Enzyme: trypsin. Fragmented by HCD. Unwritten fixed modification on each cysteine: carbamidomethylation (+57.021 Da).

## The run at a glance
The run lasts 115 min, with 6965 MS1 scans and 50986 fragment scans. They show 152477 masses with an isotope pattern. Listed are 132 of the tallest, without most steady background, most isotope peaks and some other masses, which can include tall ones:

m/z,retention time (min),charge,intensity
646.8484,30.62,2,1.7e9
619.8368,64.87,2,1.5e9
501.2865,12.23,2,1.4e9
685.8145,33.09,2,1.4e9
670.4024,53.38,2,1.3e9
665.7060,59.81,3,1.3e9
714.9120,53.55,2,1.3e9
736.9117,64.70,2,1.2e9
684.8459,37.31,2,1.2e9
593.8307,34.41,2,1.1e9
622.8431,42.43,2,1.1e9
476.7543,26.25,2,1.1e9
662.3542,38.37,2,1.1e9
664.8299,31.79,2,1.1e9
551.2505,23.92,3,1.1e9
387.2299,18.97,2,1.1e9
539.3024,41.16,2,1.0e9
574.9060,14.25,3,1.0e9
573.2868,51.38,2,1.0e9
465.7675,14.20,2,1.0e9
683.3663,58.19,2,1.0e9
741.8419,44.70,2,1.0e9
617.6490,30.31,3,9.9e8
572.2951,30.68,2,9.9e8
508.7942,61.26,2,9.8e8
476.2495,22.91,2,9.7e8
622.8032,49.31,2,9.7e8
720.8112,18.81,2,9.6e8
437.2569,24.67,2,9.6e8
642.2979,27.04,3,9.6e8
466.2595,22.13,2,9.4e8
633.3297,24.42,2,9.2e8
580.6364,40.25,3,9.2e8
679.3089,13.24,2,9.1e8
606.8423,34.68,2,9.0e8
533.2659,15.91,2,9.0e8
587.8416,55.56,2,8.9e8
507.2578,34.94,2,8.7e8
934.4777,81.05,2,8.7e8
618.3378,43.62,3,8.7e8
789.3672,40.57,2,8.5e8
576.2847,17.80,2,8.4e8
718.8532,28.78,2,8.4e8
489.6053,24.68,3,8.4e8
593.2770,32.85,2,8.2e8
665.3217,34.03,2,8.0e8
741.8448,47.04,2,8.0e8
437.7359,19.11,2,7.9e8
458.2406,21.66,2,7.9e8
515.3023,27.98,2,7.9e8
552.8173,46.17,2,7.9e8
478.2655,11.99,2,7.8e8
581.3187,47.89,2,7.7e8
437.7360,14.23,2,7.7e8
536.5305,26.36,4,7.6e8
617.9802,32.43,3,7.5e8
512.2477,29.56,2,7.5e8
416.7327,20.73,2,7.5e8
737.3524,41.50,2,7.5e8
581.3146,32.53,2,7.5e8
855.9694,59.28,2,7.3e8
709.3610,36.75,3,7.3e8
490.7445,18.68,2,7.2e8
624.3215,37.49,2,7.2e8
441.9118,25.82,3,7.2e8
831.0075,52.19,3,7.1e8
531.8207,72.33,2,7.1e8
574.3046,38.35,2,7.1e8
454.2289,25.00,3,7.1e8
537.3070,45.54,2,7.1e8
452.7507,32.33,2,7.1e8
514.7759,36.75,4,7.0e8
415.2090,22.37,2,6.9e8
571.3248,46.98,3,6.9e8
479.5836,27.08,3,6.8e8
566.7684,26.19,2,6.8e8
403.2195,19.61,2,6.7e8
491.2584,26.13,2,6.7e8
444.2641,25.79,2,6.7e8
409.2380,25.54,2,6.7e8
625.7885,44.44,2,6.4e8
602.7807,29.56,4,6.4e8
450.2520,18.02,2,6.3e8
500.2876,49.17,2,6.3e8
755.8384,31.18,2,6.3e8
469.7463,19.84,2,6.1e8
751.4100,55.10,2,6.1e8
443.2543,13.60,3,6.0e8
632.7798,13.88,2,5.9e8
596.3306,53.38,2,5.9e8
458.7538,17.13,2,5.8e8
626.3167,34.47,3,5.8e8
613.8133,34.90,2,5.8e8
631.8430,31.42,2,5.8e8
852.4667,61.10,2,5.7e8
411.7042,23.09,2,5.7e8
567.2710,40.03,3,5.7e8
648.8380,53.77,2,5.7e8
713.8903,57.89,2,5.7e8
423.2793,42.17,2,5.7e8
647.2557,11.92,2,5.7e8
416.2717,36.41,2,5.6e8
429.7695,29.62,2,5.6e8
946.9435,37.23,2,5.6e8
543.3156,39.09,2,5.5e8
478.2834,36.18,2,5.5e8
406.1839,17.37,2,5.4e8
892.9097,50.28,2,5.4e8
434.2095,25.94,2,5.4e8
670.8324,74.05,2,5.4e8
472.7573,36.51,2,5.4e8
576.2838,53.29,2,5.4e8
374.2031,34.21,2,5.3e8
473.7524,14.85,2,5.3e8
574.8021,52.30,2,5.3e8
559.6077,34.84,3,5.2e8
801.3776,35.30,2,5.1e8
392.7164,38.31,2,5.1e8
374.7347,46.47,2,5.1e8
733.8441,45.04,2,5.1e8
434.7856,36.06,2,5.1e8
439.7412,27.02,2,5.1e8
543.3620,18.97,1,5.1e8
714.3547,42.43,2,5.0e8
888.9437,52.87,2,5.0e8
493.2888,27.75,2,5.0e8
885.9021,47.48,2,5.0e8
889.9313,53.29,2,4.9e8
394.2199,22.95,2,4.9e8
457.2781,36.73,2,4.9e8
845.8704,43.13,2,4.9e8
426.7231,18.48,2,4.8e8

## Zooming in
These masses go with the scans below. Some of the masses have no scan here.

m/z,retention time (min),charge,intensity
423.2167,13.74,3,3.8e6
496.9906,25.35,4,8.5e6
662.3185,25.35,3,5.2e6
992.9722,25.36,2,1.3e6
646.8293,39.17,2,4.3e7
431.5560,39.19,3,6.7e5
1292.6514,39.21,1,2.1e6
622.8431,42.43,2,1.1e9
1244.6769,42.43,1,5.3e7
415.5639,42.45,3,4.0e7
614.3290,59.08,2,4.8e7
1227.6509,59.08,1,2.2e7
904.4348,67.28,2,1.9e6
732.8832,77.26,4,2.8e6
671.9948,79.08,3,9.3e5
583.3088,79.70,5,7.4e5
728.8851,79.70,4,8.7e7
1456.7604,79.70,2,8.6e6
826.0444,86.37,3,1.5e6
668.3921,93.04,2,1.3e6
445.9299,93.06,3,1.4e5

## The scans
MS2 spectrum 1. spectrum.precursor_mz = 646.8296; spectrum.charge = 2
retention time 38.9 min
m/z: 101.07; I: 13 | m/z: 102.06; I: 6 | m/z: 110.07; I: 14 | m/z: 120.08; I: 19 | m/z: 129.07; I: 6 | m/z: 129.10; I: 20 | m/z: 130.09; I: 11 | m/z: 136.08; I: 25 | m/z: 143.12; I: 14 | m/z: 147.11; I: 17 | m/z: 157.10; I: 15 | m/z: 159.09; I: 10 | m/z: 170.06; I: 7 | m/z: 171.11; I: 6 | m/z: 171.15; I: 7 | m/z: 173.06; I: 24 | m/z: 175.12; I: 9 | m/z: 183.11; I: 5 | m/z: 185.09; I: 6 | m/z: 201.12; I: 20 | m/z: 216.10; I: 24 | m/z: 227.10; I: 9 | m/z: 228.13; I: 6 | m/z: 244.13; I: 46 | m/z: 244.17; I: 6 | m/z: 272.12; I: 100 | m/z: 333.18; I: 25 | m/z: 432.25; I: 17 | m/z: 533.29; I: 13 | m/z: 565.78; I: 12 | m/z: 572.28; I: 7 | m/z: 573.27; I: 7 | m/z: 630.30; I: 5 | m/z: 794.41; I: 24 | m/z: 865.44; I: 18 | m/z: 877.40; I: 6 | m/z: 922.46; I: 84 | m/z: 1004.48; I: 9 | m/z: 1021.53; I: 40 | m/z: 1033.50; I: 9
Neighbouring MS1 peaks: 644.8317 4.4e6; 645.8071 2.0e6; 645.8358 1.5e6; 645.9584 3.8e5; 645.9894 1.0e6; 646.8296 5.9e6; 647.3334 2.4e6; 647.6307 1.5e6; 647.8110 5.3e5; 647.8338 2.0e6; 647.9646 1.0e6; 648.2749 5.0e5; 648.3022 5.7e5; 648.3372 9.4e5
Matched peaks: y1 (147.11) | y3 (333.18) | y4 (432.25) | y5 (533.29) | y7 (794.41) | y8 (865.44) | y9 (922.46) | y10 (1021.53) | b2 (173.06) | b3 (272.12) | y1-18 (129.10) | y1-17 (130.09) | a3 (244.13) | internal-GA-28 (101.07) | internal-GA (129.07) | internal-GV (157.10) | internal-TV-18 (183.11) | internal-TV (201.12) | internal-NT (216.10) | internal-VGA (228.13) | imm(E) (102.06) | imm(F) (120.08)
Proposed peptide: DGVVGAFNTVGEK - firm

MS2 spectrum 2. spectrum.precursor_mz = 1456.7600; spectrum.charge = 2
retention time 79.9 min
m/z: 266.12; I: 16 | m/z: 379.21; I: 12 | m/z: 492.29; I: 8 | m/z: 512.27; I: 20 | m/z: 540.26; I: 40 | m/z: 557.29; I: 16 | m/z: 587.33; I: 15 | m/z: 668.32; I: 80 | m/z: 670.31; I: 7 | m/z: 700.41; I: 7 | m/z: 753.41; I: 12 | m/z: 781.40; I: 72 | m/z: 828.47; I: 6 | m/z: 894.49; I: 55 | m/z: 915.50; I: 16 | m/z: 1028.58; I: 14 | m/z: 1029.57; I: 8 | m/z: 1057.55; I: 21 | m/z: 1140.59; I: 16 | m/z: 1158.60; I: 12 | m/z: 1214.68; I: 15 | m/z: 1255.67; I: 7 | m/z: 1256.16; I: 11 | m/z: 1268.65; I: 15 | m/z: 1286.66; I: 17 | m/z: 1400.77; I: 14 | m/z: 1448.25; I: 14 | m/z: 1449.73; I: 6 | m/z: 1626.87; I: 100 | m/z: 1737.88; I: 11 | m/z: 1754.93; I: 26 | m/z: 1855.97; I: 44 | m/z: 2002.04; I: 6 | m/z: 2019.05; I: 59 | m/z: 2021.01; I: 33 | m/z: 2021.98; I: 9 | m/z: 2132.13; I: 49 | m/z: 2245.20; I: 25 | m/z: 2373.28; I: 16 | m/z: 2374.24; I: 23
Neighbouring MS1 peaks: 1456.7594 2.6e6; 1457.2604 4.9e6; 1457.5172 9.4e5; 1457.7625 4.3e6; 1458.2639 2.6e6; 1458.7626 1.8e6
Matched peaks: y5 (587.33) | y6 (700.41) | y7 (828.47) | y8 (915.50) | y9 (1028.58) | y11 (1214.68) | y12 (1400.77) | y14 (1626.87) | y15 (1754.93) | y16 (1855.97) | y17 (2019.05) | y18 (2132.13) | y19 (2245.20) | y20 (2373.28) | y21^2+ (1255.67) | b5 (540.26) | b6 (668.32) | b7 (781.40) | b8 (894.49) | b9 (1057.55) | b10 (1158.60) | b11 (1286.66) | y15-17 (1737.88) | y17-17 (2002.04) | b10-18 (1140.59) | b11-18 (1268.65) | a5 (512.27) | a7 (753.41) | parent-17^2+ (1448.25) | internal-HQ (266.12) | internal-LHQ (379.21) | internal-LHQI (492.29)
Proposed peptide: MSALHQIIYTQPEWSVLSQIGNQLR - firm

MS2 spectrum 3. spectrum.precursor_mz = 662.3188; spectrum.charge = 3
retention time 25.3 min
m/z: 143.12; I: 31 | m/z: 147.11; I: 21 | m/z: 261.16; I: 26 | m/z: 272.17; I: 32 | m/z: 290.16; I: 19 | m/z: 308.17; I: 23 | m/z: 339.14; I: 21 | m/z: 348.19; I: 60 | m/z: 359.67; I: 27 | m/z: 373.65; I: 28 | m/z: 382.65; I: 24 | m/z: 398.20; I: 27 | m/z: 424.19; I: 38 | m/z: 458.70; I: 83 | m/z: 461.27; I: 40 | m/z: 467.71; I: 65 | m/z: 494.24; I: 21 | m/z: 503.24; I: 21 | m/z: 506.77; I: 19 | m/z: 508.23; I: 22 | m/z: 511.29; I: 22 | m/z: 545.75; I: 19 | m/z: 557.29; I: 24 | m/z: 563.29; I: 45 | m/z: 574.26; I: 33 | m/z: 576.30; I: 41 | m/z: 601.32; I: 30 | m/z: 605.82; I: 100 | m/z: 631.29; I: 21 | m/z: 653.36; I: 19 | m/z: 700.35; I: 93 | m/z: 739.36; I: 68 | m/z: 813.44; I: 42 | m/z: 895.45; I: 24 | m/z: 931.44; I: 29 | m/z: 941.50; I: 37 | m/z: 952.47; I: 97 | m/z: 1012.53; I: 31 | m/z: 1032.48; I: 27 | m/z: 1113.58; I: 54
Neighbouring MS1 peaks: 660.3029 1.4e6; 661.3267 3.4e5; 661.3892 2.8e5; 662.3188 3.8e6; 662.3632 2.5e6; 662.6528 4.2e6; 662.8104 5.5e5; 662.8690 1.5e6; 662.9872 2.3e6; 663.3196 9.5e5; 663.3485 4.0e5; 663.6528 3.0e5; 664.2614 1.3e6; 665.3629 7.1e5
Matched peaks: y1 (147.11) | y2 (261.16) | y3 (348.19) | y4 (461.27) | y5 (576.30) | y6 (739.36) | y8 (895.45) | y9 (952.47) | b3 (308.17) | b5 (494.24) | b6 (631.29) | b7^2+ (359.67) | b8^2+ (424.19) | b9^2+ (467.71) | b11^2+ (545.75) | b12^2+ (574.26) | b3-18 (290.16) | b9-18^2+ (458.70) | b10-18^2+ (508.23) | a2 (143.12)
Proposed peptide: GIHGEHSESVGGVYDISNK - firm
Another precursor seems to contribute: LPTAQIHYQPR, 2+, precursor 662.36. Ions: y2 (272.17) | b5 (511.29) | y4 (563.29) | y5 (700.35) | y6 (813.44) | y7 (941.50) | y8 (1012.53) | y9 (1113.58)

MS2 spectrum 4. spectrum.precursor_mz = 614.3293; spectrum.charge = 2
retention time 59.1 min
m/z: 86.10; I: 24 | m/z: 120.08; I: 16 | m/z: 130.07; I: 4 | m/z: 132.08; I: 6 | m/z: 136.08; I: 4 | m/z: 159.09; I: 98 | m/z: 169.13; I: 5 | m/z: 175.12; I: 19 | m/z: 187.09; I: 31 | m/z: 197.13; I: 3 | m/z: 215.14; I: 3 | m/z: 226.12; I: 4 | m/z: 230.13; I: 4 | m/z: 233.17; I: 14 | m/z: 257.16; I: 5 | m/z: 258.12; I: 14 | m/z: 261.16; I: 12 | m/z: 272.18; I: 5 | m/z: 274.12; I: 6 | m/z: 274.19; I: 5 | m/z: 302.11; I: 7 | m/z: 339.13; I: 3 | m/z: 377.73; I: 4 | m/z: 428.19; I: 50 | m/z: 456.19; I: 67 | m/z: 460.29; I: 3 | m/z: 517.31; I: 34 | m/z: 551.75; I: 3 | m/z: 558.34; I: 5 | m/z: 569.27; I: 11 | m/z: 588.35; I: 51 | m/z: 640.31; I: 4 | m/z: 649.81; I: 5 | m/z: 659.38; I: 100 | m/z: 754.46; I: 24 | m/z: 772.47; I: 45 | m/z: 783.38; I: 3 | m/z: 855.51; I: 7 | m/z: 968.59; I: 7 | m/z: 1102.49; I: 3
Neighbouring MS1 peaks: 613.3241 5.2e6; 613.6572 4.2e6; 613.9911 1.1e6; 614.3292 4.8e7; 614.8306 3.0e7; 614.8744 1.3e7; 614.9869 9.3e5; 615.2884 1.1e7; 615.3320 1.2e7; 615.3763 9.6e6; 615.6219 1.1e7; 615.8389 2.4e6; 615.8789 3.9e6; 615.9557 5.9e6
Matched peaks: y1 (175.12) | y2 (274.19) | y4 (460.29) | y5 (517.31) | y6 (588.35) | y7 (659.38) | y8 (772.47) | b4 (456.19) | b5 (569.27) | b6 (640.31) | y2-17 (257.16) | y8-18 (754.46) | y8-18^2+ (377.73) | a4 (428.19) | internal-AW-28 (230.13) | internal-AW (258.12) | imm(L/I) (86.10) | imm(W) (159.09)
Proposed peptide: [Gln->pyro-Glu]-QSAWLAAGSVVR - firm

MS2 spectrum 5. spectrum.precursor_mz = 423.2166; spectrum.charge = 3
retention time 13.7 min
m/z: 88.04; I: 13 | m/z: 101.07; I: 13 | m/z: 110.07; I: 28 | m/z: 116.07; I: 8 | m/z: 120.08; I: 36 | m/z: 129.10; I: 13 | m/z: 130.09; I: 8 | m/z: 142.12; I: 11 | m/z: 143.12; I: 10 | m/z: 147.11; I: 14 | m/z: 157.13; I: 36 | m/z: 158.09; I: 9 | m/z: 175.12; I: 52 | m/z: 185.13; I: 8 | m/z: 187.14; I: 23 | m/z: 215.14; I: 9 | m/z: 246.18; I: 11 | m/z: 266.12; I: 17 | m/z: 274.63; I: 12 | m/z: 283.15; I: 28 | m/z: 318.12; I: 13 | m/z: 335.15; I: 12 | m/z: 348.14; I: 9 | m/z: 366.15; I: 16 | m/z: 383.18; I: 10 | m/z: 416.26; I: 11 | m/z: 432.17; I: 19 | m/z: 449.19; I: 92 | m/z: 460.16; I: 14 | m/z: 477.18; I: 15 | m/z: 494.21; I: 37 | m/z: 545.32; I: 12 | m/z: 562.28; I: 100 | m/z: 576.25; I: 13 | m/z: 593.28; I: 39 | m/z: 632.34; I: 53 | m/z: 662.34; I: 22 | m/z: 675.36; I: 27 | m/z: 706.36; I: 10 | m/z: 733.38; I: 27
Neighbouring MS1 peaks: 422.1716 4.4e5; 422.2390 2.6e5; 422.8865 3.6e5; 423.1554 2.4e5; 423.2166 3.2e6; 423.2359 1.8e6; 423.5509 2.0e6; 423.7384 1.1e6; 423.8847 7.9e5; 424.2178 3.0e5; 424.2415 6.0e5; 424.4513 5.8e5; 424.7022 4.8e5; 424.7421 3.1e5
Matched peaks: y1 (175.12) | y2 (335.15) | y3 (449.19) | y4 (562.28) | y5 (675.36) | b3 (366.15) | b4 (494.21) | b5 (593.28) | b6 (706.36) | y1-17 (158.09) | y2-17 (318.12) | y3-17 (432.17) | b3-18 (348.14) | b4-17 (477.18) | b5-17 (576.25) | internal-HQ (266.12) | imm(Q) (101.07) | imm(H) (110.07)
Proposed peptide: NNHQVLINCR - firm

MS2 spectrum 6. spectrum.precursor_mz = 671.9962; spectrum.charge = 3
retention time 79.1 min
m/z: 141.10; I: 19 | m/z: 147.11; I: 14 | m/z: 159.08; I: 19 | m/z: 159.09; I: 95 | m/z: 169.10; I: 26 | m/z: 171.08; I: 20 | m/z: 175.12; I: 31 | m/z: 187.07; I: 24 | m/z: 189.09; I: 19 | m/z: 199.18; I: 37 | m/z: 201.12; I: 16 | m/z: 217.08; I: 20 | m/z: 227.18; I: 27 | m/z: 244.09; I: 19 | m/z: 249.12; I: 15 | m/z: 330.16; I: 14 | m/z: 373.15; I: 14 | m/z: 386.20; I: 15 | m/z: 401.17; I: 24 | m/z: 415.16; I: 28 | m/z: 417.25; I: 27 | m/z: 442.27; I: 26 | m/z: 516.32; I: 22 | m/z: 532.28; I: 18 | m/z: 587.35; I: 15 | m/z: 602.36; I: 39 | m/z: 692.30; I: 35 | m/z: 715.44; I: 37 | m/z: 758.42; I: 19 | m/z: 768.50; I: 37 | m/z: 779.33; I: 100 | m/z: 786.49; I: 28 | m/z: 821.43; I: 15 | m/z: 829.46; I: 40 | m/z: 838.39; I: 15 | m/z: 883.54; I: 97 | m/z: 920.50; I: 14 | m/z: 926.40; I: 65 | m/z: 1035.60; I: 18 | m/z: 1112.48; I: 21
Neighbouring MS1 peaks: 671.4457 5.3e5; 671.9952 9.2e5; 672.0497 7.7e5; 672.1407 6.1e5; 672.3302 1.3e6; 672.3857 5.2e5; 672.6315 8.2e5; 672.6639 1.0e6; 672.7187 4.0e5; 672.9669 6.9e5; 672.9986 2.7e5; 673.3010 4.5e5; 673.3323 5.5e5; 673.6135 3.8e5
Matched peaks: y1 (147.11) | y4 (516.32) | y6 (758.42) | y7 (829.46) | b2 (187.07) | b3 (244.09) | y3-17 (386.20) | a2 (159.08) | internal-DPAM (415.16) | imm(W) (159.09)
Proposed peptide: GEGLDPAMDWLANQLQQK - good

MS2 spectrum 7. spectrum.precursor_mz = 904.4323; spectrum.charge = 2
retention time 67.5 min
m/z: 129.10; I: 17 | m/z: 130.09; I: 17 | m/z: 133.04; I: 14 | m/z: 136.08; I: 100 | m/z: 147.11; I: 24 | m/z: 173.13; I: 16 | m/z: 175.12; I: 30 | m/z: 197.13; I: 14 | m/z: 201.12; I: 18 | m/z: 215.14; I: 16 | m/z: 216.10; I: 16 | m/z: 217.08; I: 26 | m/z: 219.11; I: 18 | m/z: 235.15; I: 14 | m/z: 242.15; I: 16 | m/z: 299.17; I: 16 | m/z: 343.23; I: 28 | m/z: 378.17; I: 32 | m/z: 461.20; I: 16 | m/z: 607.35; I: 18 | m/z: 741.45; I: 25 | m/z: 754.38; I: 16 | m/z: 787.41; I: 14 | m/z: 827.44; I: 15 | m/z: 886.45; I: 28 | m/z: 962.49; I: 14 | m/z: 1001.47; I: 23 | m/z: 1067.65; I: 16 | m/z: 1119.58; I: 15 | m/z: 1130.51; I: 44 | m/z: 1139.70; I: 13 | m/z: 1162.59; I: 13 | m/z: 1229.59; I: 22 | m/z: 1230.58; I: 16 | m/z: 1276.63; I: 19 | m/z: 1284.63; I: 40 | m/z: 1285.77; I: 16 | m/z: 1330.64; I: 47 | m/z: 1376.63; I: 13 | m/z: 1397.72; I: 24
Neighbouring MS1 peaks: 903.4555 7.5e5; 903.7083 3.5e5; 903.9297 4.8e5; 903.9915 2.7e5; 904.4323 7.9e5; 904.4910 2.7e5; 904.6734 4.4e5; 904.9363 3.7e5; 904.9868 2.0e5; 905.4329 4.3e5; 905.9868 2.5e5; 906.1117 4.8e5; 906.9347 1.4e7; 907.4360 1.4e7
Matched peaks: y1 (175.12) | y8 (886.45) | y9 (1001.47) | y10 (1130.51) | y11 (1229.59) | y12 (1330.64) | b3 (378.17) | imm(Y) (136.08)
Proposed peptide: VDYVTVEDYGSSIFGR via the M+1 peak - good

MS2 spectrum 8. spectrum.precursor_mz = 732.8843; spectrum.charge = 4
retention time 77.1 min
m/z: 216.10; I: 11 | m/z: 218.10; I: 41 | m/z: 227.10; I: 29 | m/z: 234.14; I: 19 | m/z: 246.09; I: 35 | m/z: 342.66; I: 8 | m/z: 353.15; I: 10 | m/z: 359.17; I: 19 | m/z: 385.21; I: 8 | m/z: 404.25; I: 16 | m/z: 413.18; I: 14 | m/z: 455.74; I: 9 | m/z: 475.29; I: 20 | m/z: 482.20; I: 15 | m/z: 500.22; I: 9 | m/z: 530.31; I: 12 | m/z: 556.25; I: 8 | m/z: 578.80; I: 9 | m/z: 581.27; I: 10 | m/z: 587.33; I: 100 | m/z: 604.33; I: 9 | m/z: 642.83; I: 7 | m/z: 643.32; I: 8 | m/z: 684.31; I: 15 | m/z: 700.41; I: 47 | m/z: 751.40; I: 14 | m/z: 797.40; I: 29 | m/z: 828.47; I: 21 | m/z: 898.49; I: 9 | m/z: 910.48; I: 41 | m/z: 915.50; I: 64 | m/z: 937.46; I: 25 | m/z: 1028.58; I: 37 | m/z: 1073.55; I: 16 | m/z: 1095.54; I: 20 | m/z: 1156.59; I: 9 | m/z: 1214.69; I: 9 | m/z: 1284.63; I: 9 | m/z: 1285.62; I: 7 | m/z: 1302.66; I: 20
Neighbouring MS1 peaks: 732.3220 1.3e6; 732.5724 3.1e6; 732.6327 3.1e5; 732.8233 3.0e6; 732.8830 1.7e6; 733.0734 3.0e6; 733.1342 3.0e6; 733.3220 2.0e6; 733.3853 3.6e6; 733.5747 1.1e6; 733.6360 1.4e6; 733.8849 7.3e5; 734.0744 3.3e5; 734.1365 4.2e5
Compared with scan 2, this peptide measures about 16.00 Da heavier. The peaks in common include that scan's y5, y6, y7, y8, y9 and y11. Shifted by that mass: that scan's b5 to 556.25, b6 to 684.31, b7 to 797.40, b8 to 910.48, b9 to 1073.55.
Matched peaks: y4 (530.31) | y5 (587.33) | y6 (700.41) | y7 (828.47) | y8 (915.50) | y9 (1028.58) | y11 (1214.69) | b5 (556.25) | b6 (684.31) | b6^2+ (342.66) | b7 (797.40) | b8 (910.48) | b8^2+ (455.74) | b9 (1073.55) | b11 (1302.66) | y8-17 (898.49) | b10-18 (1156.59) | b10-18^2+ (578.80) | b11-18 (1284.63) | b11-17 (1285.62) | b11-18^2+ (642.83) | b11-17^2+ (643.32) | internal-SQ (216.10) | internal-PE (227.10) | internal-PEW (413.18) | internal-PEWS (500.22)
Proposed peptide: M[Oxidation]SALHQIIYTQPEWSVLSQIGNQLR - good

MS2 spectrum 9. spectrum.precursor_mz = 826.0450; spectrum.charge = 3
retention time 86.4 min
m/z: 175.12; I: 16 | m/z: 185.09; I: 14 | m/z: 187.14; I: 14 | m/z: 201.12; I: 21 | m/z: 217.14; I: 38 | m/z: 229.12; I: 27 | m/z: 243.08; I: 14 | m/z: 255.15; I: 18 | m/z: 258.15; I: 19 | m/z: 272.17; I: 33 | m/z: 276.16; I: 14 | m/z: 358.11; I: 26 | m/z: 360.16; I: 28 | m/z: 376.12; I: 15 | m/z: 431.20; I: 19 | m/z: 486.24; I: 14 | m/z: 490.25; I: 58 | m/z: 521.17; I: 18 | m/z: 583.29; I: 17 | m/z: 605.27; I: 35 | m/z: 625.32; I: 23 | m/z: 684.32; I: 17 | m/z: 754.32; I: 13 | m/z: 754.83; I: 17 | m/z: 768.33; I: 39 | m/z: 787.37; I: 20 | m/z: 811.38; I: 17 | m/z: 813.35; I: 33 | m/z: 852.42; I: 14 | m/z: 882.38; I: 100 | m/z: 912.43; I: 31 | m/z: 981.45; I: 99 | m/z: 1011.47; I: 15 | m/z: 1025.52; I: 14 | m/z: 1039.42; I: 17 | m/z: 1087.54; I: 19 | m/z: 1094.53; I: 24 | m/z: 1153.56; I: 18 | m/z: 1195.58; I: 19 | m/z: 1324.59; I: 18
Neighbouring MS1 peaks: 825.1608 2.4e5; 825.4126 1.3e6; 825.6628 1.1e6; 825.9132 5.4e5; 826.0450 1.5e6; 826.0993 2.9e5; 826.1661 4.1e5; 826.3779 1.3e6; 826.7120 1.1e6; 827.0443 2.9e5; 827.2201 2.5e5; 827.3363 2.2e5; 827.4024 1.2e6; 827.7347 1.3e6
Matched peaks: y1 (175.12) | y2 (272.17) | y4 (490.25) | y5 (605.27) | y6 (768.33) | y7 (882.38) | y8 (981.45) | y9 (1094.53) | y10 (1195.58) | b3 (360.16) | b4 (431.20) | b10 (1039.42) | y2-17 (255.15) | a2 (217.14) | internal-ID-28 (201.12) | internal-ID (229.12)
Proposed peptide: MIDAMGFGTDIETIVNYDSMPR - firm

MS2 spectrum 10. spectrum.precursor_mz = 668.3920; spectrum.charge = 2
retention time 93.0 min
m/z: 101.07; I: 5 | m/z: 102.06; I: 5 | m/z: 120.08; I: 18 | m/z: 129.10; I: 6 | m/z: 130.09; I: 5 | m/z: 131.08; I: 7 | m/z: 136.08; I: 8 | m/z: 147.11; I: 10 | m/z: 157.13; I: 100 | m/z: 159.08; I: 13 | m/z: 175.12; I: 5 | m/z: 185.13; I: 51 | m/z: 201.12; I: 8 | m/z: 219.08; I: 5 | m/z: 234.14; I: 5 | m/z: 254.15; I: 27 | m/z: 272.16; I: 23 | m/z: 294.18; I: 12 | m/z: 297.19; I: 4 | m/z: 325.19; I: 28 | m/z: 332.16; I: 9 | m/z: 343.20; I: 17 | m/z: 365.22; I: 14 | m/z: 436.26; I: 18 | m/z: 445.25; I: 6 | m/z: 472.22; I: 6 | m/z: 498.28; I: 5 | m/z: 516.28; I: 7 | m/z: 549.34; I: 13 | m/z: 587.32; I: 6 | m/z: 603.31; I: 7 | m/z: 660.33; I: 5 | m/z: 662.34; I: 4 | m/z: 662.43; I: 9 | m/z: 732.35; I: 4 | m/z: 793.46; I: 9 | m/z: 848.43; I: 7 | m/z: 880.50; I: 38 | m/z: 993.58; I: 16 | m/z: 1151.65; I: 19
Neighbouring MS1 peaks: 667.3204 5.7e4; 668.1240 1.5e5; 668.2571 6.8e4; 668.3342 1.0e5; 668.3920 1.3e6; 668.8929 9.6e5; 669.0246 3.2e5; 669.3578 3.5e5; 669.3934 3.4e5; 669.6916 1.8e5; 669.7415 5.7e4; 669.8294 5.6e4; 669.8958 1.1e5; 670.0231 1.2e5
Matched peaks: y1 (147.11) | y2 (294.18) | y3 (365.22) | y4 (436.26) | y5 (549.34) | y6 (662.43) | y7 (793.46) | y8 (880.50) | y9 (993.58) | y11 (1151.65) | b2 (185.13) | b3 (272.16) | b4 (343.20) | y1-18 (129.10) | y1-17 (130.09) | b3-18 (254.15) | b4-18 (325.19) | a2 (157.13) | internal-SA-28 (131.08) | internal-SA (159.08) | internal-IS (201.12) | internal-SM (219.08) | internal-ISM (332.16) | internal-ISML (445.25) | imm(F) (120.08)
Proposed peptide: AISAISMLLAAFK - firm

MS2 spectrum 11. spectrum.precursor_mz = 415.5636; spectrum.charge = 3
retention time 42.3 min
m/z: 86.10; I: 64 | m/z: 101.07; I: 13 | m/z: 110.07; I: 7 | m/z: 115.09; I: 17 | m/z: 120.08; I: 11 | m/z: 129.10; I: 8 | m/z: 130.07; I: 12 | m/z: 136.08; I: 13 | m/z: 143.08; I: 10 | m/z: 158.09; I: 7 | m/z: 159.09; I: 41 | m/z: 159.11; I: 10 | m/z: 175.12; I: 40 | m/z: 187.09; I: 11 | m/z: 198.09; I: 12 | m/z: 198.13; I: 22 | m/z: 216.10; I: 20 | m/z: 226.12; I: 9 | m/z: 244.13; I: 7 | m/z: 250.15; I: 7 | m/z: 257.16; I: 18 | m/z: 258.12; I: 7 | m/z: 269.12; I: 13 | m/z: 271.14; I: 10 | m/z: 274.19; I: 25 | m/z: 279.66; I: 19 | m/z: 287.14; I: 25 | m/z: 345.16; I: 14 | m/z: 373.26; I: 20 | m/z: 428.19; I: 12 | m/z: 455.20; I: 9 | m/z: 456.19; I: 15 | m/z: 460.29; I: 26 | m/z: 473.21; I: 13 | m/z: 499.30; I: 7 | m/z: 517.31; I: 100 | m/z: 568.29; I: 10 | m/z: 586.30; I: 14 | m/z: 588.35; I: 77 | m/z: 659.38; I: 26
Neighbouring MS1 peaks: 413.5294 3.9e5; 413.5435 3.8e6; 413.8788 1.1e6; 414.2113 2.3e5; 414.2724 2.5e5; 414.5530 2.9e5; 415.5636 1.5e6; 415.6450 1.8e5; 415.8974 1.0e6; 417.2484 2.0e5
Relative to scan 4, the neutral mass is about 17.02 Da heavier. Recurring here: scan 4's y1, y2, y4, y5, y6 and y7. Shifted by that mass: scan 4's b4 to 473.21, b5 to 586.30.
Matched peaks: y1 (175.12) | y2 (274.19) | y3 (373.26) | y4 (460.29) | y5 (517.31) | y6 (588.35) | y7 (659.38) | b2 (216.10) | b3 (287.14) | b4 (473.21) | b5 (586.30) | y1-17 (158.09) | y2-17 (257.16) | y5-18 (499.30) | y5-18^2+ (250.15) | b2-18 (198.09) | b3-18 (269.12) | b4-18 (455.20) | b4-17 (456.19) | b5-18 (568.29) | a1 (101.07) | internal-AA-28 (115.09) | internal-AA (143.08) | internal-GSV-18 (226.12) | internal-GSV (244.13) | internal-AW (258.12) | internal-SAW (345.16) | imm(L/I) (86.10) | imm(W) (159.09)
Proposed peptide: QSAWLAAGSVVR - firm

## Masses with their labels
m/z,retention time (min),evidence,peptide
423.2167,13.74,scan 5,NNHQVLINCR
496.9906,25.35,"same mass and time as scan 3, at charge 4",GIHGEHSESVGGVYDISNK
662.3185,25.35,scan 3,GIHGEHSESVGGVYDISNK
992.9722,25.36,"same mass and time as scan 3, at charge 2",GIHGEHSESVGGVYDISNK
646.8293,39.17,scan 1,DGVVGAFNTVGEK
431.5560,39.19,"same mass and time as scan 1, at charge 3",DGVVGAFNTVGEK
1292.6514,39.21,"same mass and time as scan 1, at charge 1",DGVVGAFNTVGEK
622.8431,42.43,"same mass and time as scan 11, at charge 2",QSAWLAAGSVVR
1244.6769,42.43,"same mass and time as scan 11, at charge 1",QSAWLAAGSVVR
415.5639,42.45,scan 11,QSAWLAAGSVVR
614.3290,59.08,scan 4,[Gln->pyro-Glu]-QSAWLAAGSVVR
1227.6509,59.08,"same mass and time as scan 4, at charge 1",[Gln->pyro-Glu]-QSAWLAAGSVVR
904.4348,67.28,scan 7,VDYVTVEDYGSSIFGR via the M+1 peak
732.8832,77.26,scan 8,M[Oxidation]SALHQIIYTQPEWSVLSQIGNQLR
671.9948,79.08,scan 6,GEGLDPAMDWLANQLQQK
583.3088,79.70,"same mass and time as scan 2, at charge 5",MSALHQIIYTQPEWSVLSQIGNQLR
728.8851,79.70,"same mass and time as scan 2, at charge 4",MSALHQIIYTQPEWSVLSQIGNQLR
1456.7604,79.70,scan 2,MSALHQIIYTQPEWSVLSQIGNQLR
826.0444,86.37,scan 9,MIDAMGFGTDIETIVNYDSMPR
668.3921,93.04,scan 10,AISAISMLLAAFK
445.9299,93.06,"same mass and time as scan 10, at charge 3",AISAISMLLAAFK